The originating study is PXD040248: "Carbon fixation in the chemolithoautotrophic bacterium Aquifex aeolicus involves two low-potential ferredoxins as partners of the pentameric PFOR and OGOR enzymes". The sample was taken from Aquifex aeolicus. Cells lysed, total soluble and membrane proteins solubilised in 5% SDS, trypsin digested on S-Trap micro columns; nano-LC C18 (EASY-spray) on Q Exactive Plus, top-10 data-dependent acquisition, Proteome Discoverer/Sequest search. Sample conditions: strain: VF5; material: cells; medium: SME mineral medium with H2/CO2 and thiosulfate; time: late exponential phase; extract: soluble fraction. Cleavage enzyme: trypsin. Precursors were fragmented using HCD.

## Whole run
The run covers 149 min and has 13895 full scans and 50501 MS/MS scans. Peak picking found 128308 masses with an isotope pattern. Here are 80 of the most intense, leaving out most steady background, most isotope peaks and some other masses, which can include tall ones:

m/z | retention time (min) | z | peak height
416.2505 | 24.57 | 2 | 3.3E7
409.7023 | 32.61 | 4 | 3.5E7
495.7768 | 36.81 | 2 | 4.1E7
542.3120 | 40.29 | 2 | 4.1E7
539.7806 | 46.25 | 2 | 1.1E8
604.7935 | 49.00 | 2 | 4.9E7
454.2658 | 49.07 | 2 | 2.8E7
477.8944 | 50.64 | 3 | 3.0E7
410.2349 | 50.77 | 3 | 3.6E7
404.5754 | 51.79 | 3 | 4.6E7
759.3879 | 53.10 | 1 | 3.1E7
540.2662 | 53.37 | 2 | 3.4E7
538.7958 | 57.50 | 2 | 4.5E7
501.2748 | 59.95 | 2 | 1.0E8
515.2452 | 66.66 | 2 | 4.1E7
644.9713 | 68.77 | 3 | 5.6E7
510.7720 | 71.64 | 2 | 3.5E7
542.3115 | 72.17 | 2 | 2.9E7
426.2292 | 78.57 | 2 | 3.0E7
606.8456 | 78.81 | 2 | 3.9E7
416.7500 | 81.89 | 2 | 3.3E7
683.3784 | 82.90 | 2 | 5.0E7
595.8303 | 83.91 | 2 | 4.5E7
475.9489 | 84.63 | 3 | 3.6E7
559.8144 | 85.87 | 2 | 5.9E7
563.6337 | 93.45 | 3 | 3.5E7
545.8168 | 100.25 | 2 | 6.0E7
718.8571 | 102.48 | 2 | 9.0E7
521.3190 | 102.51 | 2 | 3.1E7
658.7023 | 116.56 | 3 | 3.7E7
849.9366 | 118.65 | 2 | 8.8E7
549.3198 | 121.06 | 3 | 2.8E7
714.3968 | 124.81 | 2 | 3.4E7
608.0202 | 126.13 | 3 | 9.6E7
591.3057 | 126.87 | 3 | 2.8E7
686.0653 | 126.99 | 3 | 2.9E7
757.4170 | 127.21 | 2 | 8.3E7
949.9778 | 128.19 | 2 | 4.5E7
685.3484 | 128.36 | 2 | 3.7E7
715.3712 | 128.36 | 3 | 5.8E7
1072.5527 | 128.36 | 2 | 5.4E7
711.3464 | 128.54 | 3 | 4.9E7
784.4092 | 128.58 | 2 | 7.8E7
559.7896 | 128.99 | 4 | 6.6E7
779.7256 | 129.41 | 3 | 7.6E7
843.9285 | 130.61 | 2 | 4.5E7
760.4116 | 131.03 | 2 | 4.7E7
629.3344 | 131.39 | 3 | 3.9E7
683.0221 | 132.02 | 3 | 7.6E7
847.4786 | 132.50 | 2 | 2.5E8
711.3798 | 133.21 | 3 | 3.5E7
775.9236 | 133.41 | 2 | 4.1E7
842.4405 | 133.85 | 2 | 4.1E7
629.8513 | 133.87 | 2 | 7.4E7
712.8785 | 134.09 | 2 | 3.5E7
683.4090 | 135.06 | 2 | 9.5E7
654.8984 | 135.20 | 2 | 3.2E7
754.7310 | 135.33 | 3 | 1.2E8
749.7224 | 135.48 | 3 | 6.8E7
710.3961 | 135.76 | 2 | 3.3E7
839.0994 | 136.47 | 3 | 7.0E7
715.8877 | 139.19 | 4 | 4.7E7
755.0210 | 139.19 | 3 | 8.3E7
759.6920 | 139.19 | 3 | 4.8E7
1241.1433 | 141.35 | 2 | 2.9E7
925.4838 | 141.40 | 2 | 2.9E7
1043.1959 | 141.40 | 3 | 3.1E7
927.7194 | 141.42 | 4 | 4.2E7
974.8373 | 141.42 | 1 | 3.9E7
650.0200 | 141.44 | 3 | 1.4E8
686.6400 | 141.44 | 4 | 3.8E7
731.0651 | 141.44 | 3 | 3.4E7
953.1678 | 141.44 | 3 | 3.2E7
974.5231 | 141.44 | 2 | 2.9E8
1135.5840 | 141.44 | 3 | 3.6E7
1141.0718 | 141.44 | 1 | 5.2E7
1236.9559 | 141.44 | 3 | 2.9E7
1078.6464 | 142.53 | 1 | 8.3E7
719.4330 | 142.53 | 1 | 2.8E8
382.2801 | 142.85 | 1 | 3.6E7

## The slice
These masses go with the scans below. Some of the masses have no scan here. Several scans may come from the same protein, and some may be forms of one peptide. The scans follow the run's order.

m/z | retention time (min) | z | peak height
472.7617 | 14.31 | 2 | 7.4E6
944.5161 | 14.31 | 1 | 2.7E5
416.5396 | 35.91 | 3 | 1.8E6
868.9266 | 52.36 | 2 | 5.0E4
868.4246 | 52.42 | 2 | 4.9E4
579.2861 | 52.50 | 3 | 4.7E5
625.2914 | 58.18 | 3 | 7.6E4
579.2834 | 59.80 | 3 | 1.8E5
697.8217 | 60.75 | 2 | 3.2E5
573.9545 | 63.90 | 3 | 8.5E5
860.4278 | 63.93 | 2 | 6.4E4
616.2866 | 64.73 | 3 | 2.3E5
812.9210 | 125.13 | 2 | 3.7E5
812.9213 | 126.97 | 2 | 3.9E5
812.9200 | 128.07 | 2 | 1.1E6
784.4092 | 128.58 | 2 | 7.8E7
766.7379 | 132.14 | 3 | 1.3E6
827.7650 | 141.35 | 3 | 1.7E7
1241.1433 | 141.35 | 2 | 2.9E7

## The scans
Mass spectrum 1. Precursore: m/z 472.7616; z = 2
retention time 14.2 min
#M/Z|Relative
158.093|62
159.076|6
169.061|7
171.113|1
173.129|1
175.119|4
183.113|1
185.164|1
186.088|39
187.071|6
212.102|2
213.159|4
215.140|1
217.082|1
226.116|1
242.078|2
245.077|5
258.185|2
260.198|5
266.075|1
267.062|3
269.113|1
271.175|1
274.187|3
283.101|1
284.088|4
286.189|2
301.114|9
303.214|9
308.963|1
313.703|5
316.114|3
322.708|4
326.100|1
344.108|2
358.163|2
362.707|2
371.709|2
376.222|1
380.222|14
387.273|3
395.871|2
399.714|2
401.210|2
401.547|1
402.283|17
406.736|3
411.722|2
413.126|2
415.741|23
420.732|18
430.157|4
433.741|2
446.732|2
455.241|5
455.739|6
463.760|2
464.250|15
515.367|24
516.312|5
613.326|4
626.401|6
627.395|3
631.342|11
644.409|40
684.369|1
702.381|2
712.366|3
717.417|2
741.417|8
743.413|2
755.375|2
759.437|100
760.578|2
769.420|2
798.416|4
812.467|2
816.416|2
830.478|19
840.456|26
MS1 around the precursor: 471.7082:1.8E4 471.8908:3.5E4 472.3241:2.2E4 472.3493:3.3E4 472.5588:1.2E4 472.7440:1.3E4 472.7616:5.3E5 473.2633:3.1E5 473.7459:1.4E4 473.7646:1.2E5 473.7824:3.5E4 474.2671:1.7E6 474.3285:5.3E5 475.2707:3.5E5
Candidates, best first:
- NADELVRK (prob. 0.99)
Source protein: Alkyl hydroperoxide reductase C (ahpC1, O66779)
Peak annotations: [(303.21, "y2 +RK"), (402.28, "y3 +V"), (515.37, "y4 +L"), (258.19, "y4^2"), (644.41, "y5 +E"), (322.71, "y5^2"), (759.44, "y6 +D"), (380.22, "y6^2"), (830.48, "y7 +A"), (415.74, "y7^2"), (186.09, "b2 +NA"), (301.11, "b3 +D"), (430.16, "b4 +E"), (798.42, "b7 +LVR"), (286.19, "y2-17"), (626.40, "y5-18"), (313.70, "y5-18^2"), (371.71, "y6-17^2"), (812.47, "y7-18"), (406.74, "y7-18^2"), (169.06, "b2-17"), (283.10, "b3-18"), (284.09, "b3-17"), (413.13, "b4-17"), (158.09, "a2"), (463.76, "precursor-18^2"), (464.25, "precursor-17^2"), (159.08, "AD-28 internal"), (185.16, "LV-28 internal"), (187.07, "AD internal"), (213.16, "LV internal"), (217.08, "DE-28 internal"), (245.08, "DE internal"), (316.11, "ADE internal"), (358.16, "DEL internal")]

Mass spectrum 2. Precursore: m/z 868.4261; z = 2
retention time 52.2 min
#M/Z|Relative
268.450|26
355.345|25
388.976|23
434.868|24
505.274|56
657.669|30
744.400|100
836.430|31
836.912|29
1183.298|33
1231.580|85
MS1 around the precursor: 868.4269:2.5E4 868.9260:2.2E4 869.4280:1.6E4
Candidates, best first:
- NVKYPM(+15.99)GADPTGQVSR (prob. 0.60)
Source protein: Alkyl hydroperoxide reductase C (ahpC1, O66779), if the peptide is right
Peak annotations: [(744.40, "y7"), (1231.58, "y12"), (505.27, "b4"), (836.43, "precursor-64^2")]

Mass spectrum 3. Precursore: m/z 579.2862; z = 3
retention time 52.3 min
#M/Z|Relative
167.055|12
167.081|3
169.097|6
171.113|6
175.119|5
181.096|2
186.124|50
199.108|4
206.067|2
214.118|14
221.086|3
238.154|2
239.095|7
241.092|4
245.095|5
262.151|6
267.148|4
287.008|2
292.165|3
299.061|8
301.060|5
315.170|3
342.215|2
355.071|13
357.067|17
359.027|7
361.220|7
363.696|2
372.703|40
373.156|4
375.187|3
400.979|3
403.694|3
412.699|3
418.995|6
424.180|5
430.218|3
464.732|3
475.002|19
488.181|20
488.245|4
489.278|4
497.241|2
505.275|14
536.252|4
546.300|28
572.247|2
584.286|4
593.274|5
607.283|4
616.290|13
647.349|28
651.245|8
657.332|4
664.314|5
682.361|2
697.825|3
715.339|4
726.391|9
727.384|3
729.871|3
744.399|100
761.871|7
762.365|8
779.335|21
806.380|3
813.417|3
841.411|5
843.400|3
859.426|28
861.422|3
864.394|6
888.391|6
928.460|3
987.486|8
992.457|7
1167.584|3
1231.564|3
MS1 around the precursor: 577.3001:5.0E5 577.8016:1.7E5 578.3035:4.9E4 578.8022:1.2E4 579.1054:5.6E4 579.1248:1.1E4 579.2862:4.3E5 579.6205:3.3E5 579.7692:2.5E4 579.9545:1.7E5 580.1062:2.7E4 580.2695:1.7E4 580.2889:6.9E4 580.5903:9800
Candidates, best first:
- NVKYPM(+15.99)GADPTGQVSR (prob. 0.99)
Source protein: Alkyl hydroperoxide reductase C (ahpC1, O66779)
Peak annotations: [(175.12, "y1 +R"), (262.15, "y2 +S"), (361.22, "y3 +V"), (489.28, "y4 +Q"), (546.30, "y5 +G"), (647.35, "y6 +T"), (744.40, "y7 +P"), (372.70, "y7^2"), (859.43, "y8 +D"), (430.22, "y8^2"), (987.49, "y10 +GA"), (1231.56, "y12 +PM(+15.99)"), (616.29, "y12^2"), (697.83, "y13^2 +Y"), (761.87, "y14^2 +K"), (214.12, "b2 +NV"), (342.22, "b3 +K"), (505.28, "b4 +Y"), (375.19, "b6^2 +PM(+15.99)"), (806.38, "b7 +G"), (403.69, "b7^2"), (992.46, "b9 +AD"), (315.17, "y6-18^2"), (726.39, "y7-18"), (363.70, "y7-18^2"), (841.41, "y8-18"), (607.28, "y12-18^2"), (729.87, "y14-64^2"), (488.25, "b4-17"), (536.25, "b10-18^2"), (186.12, "a2"), (171.11, "PT-28 internal"), (181.10, "PT-18 internal"), (199.11, "PT internal"), (245.10, "PM(+15.99) internal"), (292.17, "KY internal"), (373.16, "PM(+15.99)GA internal"), (488.18, "PM(+15.99)GAD internal")]

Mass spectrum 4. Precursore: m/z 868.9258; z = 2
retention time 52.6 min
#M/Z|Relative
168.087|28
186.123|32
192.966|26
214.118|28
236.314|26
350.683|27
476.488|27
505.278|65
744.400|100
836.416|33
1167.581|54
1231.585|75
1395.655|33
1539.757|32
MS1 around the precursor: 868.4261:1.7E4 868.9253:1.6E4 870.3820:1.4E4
Candidates, best first:
- NVKYPM(+15.99)GADPTGQVSR picked at isotope +1 (prob. 0.60)
Source protein: Alkyl hydroperoxide reductase C (ahpC1, O66779), if the peptide is right
Peak annotations: [(744.40, "y7"), (1231.59, "y12"), (214.12, "b2 +NV"), (505.28, "b4 +KY"), (1167.58, "y12-64"), (186.12, "a2")]

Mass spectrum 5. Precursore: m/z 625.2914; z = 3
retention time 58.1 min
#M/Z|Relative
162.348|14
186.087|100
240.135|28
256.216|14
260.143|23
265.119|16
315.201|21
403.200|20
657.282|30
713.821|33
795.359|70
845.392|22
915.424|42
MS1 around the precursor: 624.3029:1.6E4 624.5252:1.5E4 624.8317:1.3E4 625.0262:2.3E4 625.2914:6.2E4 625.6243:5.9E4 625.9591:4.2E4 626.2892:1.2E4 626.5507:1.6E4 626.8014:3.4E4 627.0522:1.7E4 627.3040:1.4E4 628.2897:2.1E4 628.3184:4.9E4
Candidates, best first:
- ANVYLM(+57.02)SHPEEAC(+57.02)PAK (prob. 0.15)
- ANVYLMSH(+57.02)PEEAC(+57.02)PAK (prob. 0.10)
- ANVYLMSHPE(+57.02)EAC(+57.02)PAK (prob. 0.10)
- ANVYLMSHPEE(+57.02)AC(+57.02)PAK (prob. 0.10)
Source protein: Alkyl hydroperoxide reductase C (ahpC1, O66779), if the peptide is right
Peak annotations (best match): [(315.20, "y3 +PAK"), (657.28, "y11^2"), (713.82, "y12^2 +L"), (795.36, "y13^2 +Y"), (186.09, "b2 +AN")]

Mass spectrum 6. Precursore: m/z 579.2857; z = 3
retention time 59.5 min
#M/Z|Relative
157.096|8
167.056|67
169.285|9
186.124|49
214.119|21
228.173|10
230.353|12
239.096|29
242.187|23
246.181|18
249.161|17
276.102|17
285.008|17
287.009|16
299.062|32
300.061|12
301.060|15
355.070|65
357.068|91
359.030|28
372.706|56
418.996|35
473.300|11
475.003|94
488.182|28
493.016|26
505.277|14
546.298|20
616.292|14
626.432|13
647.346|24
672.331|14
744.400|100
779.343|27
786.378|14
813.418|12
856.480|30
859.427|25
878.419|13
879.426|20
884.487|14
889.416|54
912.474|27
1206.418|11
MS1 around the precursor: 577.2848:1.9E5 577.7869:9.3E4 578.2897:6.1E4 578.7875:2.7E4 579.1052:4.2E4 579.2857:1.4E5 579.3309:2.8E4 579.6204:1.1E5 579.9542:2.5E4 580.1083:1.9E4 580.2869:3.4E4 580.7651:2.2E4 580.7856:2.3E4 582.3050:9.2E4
Same precursor as scan 3, but 7 min later. The peaks in common include scan 3's b2, b4, y5, y6, y7, y7^2, y8 and y12^2.
Candidates, best first:
- NVKYPM(+15.99)GADPTGQVSR (prob. 0.90)
Source protein: Alkyl hydroperoxide reductase C (ahpC1, O66779)
Peak annotations: [(546.30, "y5"), (647.35, "y6 +T"), (744.40, "y7 +P"), (372.71, "y7^2"), (859.43, "y8 +D"), (616.29, "y12^2"), (214.12, "b2 +NV"), (505.28, "b4 +KY"), (186.12, "a2"), (276.10, "M(+15.99)GA internal"), (488.18, "PM(+15.99)GAD internal")]

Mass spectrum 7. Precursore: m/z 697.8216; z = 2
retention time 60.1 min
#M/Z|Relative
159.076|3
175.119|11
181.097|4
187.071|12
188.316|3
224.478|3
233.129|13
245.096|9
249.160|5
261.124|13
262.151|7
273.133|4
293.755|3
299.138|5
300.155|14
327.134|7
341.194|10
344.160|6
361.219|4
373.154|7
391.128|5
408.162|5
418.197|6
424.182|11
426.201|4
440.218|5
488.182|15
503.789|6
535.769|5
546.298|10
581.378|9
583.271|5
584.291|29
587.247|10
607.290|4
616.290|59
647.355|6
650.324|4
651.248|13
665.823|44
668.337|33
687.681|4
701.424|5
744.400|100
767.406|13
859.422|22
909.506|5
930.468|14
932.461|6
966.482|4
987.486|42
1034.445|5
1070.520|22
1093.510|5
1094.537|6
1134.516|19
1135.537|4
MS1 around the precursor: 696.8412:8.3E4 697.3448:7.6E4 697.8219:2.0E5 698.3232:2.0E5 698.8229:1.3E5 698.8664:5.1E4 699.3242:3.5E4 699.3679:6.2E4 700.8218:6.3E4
Compared with scan 6, the neutral mass is about 341.21 Da lighter. Shared peaks include that scan's y5, y6, y7, y8 and y12^2.
Candidates, best first:
- YPM(+15.99)GADPTGQVSR (prob. 0.99)
Source protein: Alkyl hydroperoxide reductase C (ahpC1, O66779)
Peak annotations: [(175.12, "y1 +R"), (262.15, "y2 +S"), (361.22, "y3 +V"), (546.30, "y5 +GQ"), (647.36, "y6 +T"), (744.40, "y7 +P"), (859.42, "y8 +D"), (930.47, "y9 +A"), (987.49, "y10 +G"), (1134.52, "y11 +M(+15.99)"), (616.29, "y12^2 +P"), (261.12, "b2 +YP"), (408.16, "b3 +M(+15.99)"), (651.25, "b6 +GAD"), (1034.45, "b10"), (1070.52, "y11-64"), (584.29, "y12-64^2"), (607.29, "y12-18^2"), (344.16, "b3-64"), (587.25, "b6-64"), (233.13, "a2"), (665.82, "precursor-64^2"), (159.08, "TG internal"), (187.07, "AD internal"), (245.10, "PM(+15.99) internal"), (373.15, "PM(+15.99)GA internal"), (391.13, "M(+15.99)GAD internal"), (488.18, "PM(+15.99)GAD internal")]

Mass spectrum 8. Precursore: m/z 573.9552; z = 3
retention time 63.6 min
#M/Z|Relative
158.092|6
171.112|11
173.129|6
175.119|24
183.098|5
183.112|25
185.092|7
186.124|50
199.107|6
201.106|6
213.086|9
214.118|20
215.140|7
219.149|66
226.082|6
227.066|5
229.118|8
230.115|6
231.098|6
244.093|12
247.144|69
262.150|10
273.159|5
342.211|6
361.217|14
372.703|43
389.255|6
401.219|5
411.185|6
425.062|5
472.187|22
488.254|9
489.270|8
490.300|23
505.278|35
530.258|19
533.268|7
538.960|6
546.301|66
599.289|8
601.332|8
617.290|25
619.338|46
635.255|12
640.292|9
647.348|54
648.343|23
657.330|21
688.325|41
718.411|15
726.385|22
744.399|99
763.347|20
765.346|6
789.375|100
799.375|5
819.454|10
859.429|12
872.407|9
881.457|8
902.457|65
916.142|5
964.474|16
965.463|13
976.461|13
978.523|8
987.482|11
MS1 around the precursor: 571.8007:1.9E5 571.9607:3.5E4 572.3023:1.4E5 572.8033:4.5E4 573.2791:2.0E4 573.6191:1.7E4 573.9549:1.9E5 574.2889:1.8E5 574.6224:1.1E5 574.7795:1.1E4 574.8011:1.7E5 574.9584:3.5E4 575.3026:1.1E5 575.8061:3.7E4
Relative to scan 6, the neutral mass is about 15.99 Da lighter. The peaks in common include scan 6's b2, b4, y5, y6, y7, y7^2 and y8.
Candidates, best first:
- NVKYPMGADPTGQVSR (prob. 0.99)
Source protein: Alkyl hydroperoxide reductase C (ahpC1, O66779)
Peak annotations: [(175.12, "y1 +R"), (262.15, "y2 +S"), (361.22, "y3 +V"), (489.27, "y4 +Q"), (546.30, "y5 +G"), (647.35, "y6 +T"), (744.40, "y7 +P"), (372.70, "y7^2"), (859.43, "y8 +D"), (987.48, "y10 +GA"), (214.12, "b2 +NV"), (342.21, "b3 +K"), (505.28, "b4 +Y"), (976.46, "b9"), (158.09, "y1-17"), (726.39, "y7-18"), (599.29, "y12-18^2"), (488.25, "b4-17"), (186.12, "a2"), (244.09, "GAD internal"), (472.19, "PMGAD internal")]
Looks chimeric with: VFITASPEER (2+, m/z 574.80): b2 247.14, y4 530.26, y5 617.29, y6 688.33, y7 789.38, y8 902.46

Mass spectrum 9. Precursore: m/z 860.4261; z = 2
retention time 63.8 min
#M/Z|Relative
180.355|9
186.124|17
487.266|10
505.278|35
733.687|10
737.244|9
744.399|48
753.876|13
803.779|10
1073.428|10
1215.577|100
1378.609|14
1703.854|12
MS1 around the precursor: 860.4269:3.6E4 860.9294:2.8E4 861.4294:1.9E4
Relative to scan 3, the neutral mass is about 16.00 Da lighter. Recurring here: scan 3's b4 and y7. Moved by the same mass, divided by the ion's charge: scan 3's y12 to 1215.58, y14^2 to 753.88.
Candidates, best first:
- NVKYPMGADPTGQVSR (prob. 0.60)
Source protein: Alkyl hydroperoxide reductase C (ahpC1, O66779), if the peptide is right
Peak annotations: [(744.40, "y7"), (1215.58, "y12"), (753.88, "y14^2 +KY"), (505.28, "b4"), (487.27, "b4-18"), (186.12, "a2")]

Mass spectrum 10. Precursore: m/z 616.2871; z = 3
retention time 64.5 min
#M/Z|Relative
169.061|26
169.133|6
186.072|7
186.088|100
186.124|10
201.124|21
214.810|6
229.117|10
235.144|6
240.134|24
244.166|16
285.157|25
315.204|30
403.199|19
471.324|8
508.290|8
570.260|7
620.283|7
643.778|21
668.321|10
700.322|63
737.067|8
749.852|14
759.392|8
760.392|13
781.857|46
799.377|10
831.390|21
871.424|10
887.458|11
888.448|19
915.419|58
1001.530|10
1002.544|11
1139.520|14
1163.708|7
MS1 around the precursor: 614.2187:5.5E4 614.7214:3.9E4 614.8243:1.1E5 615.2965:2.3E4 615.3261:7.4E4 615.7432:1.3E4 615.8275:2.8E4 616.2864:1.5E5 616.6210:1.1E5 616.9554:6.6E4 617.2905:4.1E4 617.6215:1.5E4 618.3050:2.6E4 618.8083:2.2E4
Candidates, best first:
- ANVYLM(+15.99)SHPE(+14.02)EAC(+57.02)PAK (prob. 0.20)
- ANVYLM(+15.99)SHPEE(+14.02)AC(+57.02)PAK (prob. 0.20)
Source protein: Alkyl hydroperoxide reductase C (ahpC1, O66779), if the peptide is right
Peak annotations (best match): [(315.20, "y3 +PAK"), (915.42, "y8"), (1139.52, "y10 +SH"), (570.26, "y10^2"), (643.78, "y11^2 +M(+15.99)"), (700.32, "y12^2 +L"), (781.86, "y13^2 +Y"), (831.39, "y14^2 +V"), (186.09, "b2 +AN"), (285.16, "b3 +V"), (201.12, "y2-17"), (668.32, "y12-64^2"), (749.85, "y13-64^2"), (169.06, "b2-17")]

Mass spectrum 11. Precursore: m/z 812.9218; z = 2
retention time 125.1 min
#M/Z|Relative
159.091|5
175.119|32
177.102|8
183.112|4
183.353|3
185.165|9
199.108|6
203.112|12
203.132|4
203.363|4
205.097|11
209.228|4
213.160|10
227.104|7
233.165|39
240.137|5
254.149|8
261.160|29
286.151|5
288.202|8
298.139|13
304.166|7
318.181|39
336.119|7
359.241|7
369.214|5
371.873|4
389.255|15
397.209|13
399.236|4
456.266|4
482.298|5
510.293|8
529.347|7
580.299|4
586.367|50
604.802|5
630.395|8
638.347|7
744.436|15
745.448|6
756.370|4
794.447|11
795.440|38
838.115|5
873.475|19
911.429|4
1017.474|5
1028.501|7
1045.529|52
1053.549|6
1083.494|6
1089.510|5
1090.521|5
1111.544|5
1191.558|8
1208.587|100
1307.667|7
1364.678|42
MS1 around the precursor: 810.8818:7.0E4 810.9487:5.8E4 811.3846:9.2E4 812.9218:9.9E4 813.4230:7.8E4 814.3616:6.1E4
Candidates, best first:
- LFGVYD(+57.02)ENTGLALR (prob. 0.75)
Source protein: Alkyl hydroperoxide reductase C (ahpC1, O66779), if the peptide is right
Peak annotations: [(175.12, "y1 +R"), (288.20, "y2 +L"), (359.24, "y3 +A"), (529.35, "y5 +GL"), (630.40, "y6 +T"), (744.44, "y7 +N"), (873.48, "y8 +E"), (1045.53, "y9 +D(+57.02)"), (1208.59, "y10 +Y"), (604.80, "y10^2"), (1307.67, "y11 +V"), (1364.68, "y12 +G"), (756.37, "y13^2 +F"), (261.16, "b2 +LF"), (318.18, "b3 +G"), (1028.50, "y9-17"), (1191.56, "y10-17"), (399.24, "b4-18"), (233.17, "a2"), (177.10, "FG-28 internal"), (205.10, "FG internal"), (304.17, "FGV internal"), (336.12, "YD(+57.02) internal")]

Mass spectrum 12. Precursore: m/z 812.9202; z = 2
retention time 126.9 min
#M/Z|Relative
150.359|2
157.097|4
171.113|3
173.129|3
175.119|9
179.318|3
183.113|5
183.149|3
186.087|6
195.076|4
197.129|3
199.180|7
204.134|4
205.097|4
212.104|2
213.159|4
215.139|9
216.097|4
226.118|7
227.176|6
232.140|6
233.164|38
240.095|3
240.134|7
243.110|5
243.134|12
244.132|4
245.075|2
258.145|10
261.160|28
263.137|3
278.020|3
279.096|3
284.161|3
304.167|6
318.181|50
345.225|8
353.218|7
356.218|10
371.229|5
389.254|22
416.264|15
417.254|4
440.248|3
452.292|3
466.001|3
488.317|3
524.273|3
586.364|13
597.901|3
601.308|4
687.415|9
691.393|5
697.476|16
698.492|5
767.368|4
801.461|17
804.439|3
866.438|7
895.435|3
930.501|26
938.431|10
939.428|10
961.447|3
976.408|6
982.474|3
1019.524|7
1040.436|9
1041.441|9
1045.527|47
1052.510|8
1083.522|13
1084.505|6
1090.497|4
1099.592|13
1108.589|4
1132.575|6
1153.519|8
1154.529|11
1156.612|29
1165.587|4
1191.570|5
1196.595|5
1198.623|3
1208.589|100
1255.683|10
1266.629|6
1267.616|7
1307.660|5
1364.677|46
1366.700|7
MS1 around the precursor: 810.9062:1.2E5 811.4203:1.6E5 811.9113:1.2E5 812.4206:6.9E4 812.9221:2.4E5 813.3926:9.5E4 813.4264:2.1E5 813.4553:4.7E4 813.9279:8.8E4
Candidates, best first: none found

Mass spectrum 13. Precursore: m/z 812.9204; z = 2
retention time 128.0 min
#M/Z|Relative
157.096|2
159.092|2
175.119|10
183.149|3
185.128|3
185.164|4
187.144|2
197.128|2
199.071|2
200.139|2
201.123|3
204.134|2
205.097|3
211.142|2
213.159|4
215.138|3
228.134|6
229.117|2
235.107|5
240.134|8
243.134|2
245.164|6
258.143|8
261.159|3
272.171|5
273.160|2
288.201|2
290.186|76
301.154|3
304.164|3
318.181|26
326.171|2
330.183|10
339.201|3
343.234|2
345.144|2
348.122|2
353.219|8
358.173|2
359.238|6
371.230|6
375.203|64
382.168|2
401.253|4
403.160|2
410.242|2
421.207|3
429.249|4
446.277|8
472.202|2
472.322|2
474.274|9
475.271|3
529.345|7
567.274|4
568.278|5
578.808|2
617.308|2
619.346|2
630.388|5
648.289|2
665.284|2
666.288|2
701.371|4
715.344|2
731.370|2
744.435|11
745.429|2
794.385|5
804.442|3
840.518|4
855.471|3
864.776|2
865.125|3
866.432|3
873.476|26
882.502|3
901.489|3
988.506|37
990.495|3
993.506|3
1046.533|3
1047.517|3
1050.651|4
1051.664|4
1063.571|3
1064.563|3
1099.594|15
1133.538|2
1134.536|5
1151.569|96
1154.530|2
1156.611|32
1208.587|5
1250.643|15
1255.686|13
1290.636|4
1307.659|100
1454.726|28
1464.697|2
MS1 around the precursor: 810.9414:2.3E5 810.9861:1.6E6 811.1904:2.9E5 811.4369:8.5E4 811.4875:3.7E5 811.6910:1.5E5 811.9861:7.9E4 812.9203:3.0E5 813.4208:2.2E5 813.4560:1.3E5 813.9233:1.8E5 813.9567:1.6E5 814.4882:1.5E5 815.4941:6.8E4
Candidates, best first:
- (+57.02)-LFGVYDENTGLALR (prob. 0.85)
Source protein: Alkyl hydroperoxide reductase C (ahpC1, O66779)
Peak annotations: [(175.12, "y1 +R"), (288.20, "y2 +L"), (359.24, "y3 +A"), (472.32, "y4 +L"), (529.35, "y5 +G"), (630.39, "y6 +T"), (744.44, "y7 +N"), (873.48, "y8 +E"), (988.51, "y9 +D"), (1151.57, "y10 +Y"), (1250.64, "y11 +V"), (1307.66, "y12 +G"), (1454.73, "y13 +F"), (318.18, "b2 +(+57.02)-LF"), (375.20, "b3 +G"), (474.27, "b4 +V"), (855.47, "y8-18"), (1134.54, "y10-17"), (617.31, "y11-17^2"), (1290.64, "y12-17"), (290.19, "a2"), (446.28, "a4"), (157.10, "GV internal"), (185.13, "LA internal"), (205.10, "FG internal"), (304.16, "FGV internal")]

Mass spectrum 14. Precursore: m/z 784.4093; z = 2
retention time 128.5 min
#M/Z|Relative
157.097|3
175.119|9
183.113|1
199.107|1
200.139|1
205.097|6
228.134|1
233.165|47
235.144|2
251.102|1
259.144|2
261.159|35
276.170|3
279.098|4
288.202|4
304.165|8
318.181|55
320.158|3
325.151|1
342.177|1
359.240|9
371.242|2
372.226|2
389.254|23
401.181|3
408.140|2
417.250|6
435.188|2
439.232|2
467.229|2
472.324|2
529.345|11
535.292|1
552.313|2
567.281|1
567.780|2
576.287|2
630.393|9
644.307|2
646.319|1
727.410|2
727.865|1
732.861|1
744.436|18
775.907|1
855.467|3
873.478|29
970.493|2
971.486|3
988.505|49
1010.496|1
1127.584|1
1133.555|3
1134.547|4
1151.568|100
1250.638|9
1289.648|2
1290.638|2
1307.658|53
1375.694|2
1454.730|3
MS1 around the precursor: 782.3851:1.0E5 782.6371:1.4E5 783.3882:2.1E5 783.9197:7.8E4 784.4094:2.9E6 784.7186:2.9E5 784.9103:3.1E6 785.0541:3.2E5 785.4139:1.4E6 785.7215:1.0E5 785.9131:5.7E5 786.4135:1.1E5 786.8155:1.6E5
Relative to scan 13, the neutral mass is about 57.02 Da lighter. The peaks in common include that scan's y6, y7, y8, y9, y10, y11, y12 and y13. Shifted by that mass: scan 13's b2 to 261.16, b3 to 318.18, b4 to 417.25.
Candidates, best first:
- LFGVYDENTGLALR (prob. 0.99)
Source protein: Alkyl hydroperoxide reductase C (ahpC1, O66779)
Peak annotations: [(175.12, "y1 +R"), (288.20, "y2 +L"), (359.24, "y3 +A"), (472.32, "y4 +L"), (529.35, "y5 +G"), (630.39, "y6 +T"), (744.44, "y7 +N"), (873.48, "y8 +E"), (988.51, "y9 +D"), (1151.57, "y10 +Y"), (576.29, "y10^2"), (1250.64, "y11 +V"), (1307.66, "y12 +G"), (1454.73, "y13 +F"), (727.87, "y13^2"), (261.16, "b2 +LF"), (318.18, "b3 +G"), (417.25, "b4 +V"), (727.41, "y7-17"), (855.47, "y8-18"), (970.49, "y9-18"), (971.49, "y9-17"), (1133.56, "y10-18"), (1134.55, "y10-17"), (567.28, "y10-18^2"), (567.78, "y10-17^2"), (1289.65, "y12-18"), (1290.64, "y12-17"), (1375.69, "b13-18"), (233.17, "a2"), (389.25, "a4"), (157.10, "GV internal"), (205.10, "FG internal"), (251.10, "YD-28 internal"), (279.10, "YD internal"), (304.17, "FGV internal"), (320.16, "GVY internal"), (408.14, "YDE internal"), (435.19, "GVYD internal"), (467.23, "FGVY internal")]

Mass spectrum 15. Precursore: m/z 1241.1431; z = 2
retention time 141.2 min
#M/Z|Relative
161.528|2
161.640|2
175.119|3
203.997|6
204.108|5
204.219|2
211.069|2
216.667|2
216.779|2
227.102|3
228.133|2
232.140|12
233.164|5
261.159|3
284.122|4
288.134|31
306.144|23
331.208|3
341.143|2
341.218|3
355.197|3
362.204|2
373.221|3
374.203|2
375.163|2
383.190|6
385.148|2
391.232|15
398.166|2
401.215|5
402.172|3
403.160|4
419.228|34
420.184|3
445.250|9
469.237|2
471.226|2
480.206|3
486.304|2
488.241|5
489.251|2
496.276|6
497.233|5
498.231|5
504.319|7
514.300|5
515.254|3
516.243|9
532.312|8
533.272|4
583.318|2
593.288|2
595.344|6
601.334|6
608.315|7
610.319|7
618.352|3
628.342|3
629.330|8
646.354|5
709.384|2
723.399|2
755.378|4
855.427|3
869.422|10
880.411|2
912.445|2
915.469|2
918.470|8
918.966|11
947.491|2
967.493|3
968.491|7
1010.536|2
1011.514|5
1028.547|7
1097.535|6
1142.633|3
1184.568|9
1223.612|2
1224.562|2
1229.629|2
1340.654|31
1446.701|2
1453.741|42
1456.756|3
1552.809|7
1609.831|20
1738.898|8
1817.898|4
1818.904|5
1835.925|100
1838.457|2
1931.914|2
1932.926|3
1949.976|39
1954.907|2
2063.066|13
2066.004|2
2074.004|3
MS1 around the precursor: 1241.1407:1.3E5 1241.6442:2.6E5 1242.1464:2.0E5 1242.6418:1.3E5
Candidates, best first:
- GTFIINPEGVLVGSEVNFYNVGR (prob. 0.99)
Source protein: Alkyl hydroperoxide reductase C (ahpC1, O66779)
Peak annotations: [(175.12, "y1 +R"), (232.14, "y2 +G"), (331.21, "y3 +V"), (445.25, "y4 +N"), (608.32, "y5 +Y"), (755.38, "y6 +F"), (869.42, "y7 +N"), (968.49, "y8 +V"), (1097.54, "y9 +E"), (1184.57, "y10 +S"), (1340.65, "y12 +VG"), (1453.74, "y13 +L"), (1552.81, "y14 +V"), (1609.83, "y15 +G"), (1835.93, "y17 +PE"), (918.47, "y17^2"), (1949.98, "y18 +N"), (2063.07, "y19 +I"), (306.14, "b3 +GTF"), (419.23, "b4 +I"), (532.31, "b5 +I"), (646.35, "b6 +N"), (1028.55, "b10"), (1224.56, "y11-17"), (1817.90, "y17-18"), (1818.90, "y17-17"), (1932.93, "y18-17"), (288.13, "b3-18"), (401.22, "b4-18"), (514.30, "b5-18"), (628.34, "b6-18"), (629.33, "b6-17"), (855.43, "b8-17"), (912.45, "b9-17"), (1010.54, "b10-18"), (1011.51, "b10-17"), (391.23, "a4"), (504.32, "a5"), (227.10, "PE internal"), (228.13, "IN internal"), (233.16, "FI-28 internal"), (261.16, "FI internal"), (284.12, "PEG internal"), (341.14, "NPE internal"), (341.22, "IIN internal"), (362.20, "TFI internal"), (383.19, "PEGV internal"), (398.17, "NPEG internal"), (496.28, "PEGVL internal"), (595.34, "PEGVLV internal"), (918.97, "y17^2 iso1")]

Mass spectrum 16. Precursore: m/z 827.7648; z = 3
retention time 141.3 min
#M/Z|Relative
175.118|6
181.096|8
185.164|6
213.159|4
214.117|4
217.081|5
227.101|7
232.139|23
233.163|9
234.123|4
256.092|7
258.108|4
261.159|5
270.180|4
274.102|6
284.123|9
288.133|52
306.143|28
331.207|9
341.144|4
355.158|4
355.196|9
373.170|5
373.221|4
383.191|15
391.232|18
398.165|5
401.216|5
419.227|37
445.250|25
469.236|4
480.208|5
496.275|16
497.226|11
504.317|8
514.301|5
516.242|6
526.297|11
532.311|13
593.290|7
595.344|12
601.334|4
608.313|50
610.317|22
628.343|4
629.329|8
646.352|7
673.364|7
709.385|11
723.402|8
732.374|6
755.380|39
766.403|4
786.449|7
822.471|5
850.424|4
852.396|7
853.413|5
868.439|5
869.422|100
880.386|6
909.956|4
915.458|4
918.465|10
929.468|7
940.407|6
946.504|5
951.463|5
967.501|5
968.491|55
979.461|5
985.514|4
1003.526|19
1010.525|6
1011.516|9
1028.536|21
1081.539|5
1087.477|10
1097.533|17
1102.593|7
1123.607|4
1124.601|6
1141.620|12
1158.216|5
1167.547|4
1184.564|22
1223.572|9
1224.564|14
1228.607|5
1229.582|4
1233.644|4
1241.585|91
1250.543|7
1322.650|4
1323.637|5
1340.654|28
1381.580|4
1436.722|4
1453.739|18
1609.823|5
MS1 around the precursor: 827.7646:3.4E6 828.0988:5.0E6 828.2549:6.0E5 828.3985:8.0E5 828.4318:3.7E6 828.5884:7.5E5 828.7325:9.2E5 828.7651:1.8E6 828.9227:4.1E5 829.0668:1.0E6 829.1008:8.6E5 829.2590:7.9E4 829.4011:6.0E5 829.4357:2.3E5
Same neutral mass as scan 15, at another charge and at about the same time. Shared peaks include that scan's y7, y8, y9, y10, y12, y13, y15 and y17^2.
Candidates, best first:
- GTFIINPEGVLVGSEVNFYNVGR (prob. 0.99)
Source protein: Alkyl hydroperoxide reductase C (ahpC1, O66779)
Peak annotations: [(175.12, "y1 +R"), (232.14, "y2 +G"), (331.21, "y3 +V"), (445.25, "y4 +N"), (608.31, "y5 +Y"), (755.38, "y6 +F"), (869.42, "y7 +N"), (968.49, "y8 +V"), (1097.53, "y9 +E"), (1184.56, "y10 +S"), (1241.59, "y11 +G"), (1340.65, "y12 +V"), (1453.74, "y13 +L"), (1609.82, "y15 +GV"), (918.47, "y17^2 +PE"), (306.14, "b3 +GTF"), (419.23, "b4 +I"), (532.31, "b5 +I"), (646.35, "b6 +N"), (929.47, "b9 +PEG"), (1028.54, "b10 +V"), (1141.62, "b11 +L"), (852.40, "y7-17"), (951.46, "y8-17"), (1167.55, "y10-17"), (1223.57, "y11-18"), (1224.56, "y11-17"), (1322.65, "y12-18"), (1323.64, "y12-17"), (1436.72, "y13-17"), (909.96, "y17-17^2"), (288.13, "b3-18"), (401.22, "b4-18"), (514.30, "b5-18"), (628.34, "b6-18"), (629.33, "b6-17"), (1010.53, "b10-18"), (1011.52, "b10-17"), (1123.61, "b11-18"), (1124.60, "b11-17"), (391.23, "a4"), (504.32, "a5"), (185.16, "VL-28 internal"), (213.16, "VL internal"), (214.12, "VN internal"), (217.08, "SE internal"), (227.10, "PE internal"), (233.16, "FI-28 internal"), (256.09, "GSE-18 internal"), (261.16, "FI internal"), (270.18, "GVL internal"), (274.10, "GSE internal"), (284.12, "PEG internal"), (341.14, "NPE internal"), (373.17, "VGSE internal"), (383.19, "PEGV internal"), (398.17, "NPEG internal"), (496.28, "PEGVL internal"), (595.34, "PEGVLV internal")]

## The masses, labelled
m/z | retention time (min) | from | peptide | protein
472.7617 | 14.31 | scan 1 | NADELVRK | ahpC1
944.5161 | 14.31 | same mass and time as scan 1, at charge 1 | NADELVRK | ahpC1
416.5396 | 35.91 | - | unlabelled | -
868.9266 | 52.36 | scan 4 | NVKYPM(+15.99)GADPTGQVSR picked at isotope +1 (uncertain) | ahpC1, if the peptide is right
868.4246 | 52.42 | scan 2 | NVKYPM(+15.99)GADPTGQVSR (uncertain) | ahpC1, if the peptide is right
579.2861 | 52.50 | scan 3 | NVKYPM(+15.99)GADPTGQVSR | ahpC1
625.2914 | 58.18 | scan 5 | ANVYLM(+57.02)SHPEEAC(+57.02)PAK (only a guess) | ahpC1, if the peptide is right
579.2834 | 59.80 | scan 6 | NVKYPM(+15.99)GADPTGQVSR | ahpC1
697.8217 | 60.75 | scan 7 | YPM(+15.99)GADPTGQVSR | ahpC1
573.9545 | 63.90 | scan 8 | NVKYPMGADPTGQVSR | ahpC1
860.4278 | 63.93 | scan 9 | NVKYPMGADPTGQVSR (uncertain) | ahpC1, if the peptide is right
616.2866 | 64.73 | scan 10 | ANVYLM(+15.99)SHPE(+14.02)EAC(+57.02)PAK (only a guess) | ahpC1, if the peptide is right
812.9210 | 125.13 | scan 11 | LFGVYD(+57.02)ENTGLALR (uncertain) | ahpC1, if the peptide is right
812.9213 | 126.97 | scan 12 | unlabelled | -
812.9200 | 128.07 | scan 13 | (+57.02)-LFGVYDENTGLALR | ahpC1
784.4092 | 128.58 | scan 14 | LFGVYDENTGLALR | ahpC1
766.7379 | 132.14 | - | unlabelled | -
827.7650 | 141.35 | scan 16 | GTFIINPEGVLVGSEVNFYNVGR | ahpC1
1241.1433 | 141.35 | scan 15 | GTFIINPEGVLVGSEVNFYNVGR | ahpC1

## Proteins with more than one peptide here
- Scans 1, 3, 6, 7, 8, 13, 14, 15 and 16: 5 peptides of Alkyl hydroperoxide reductase C (ahpC1, O66779). These scans cover residues 109-169 of its 211 residues. Scans 2, 4, 5, 9, 10 and 11 may belong here too.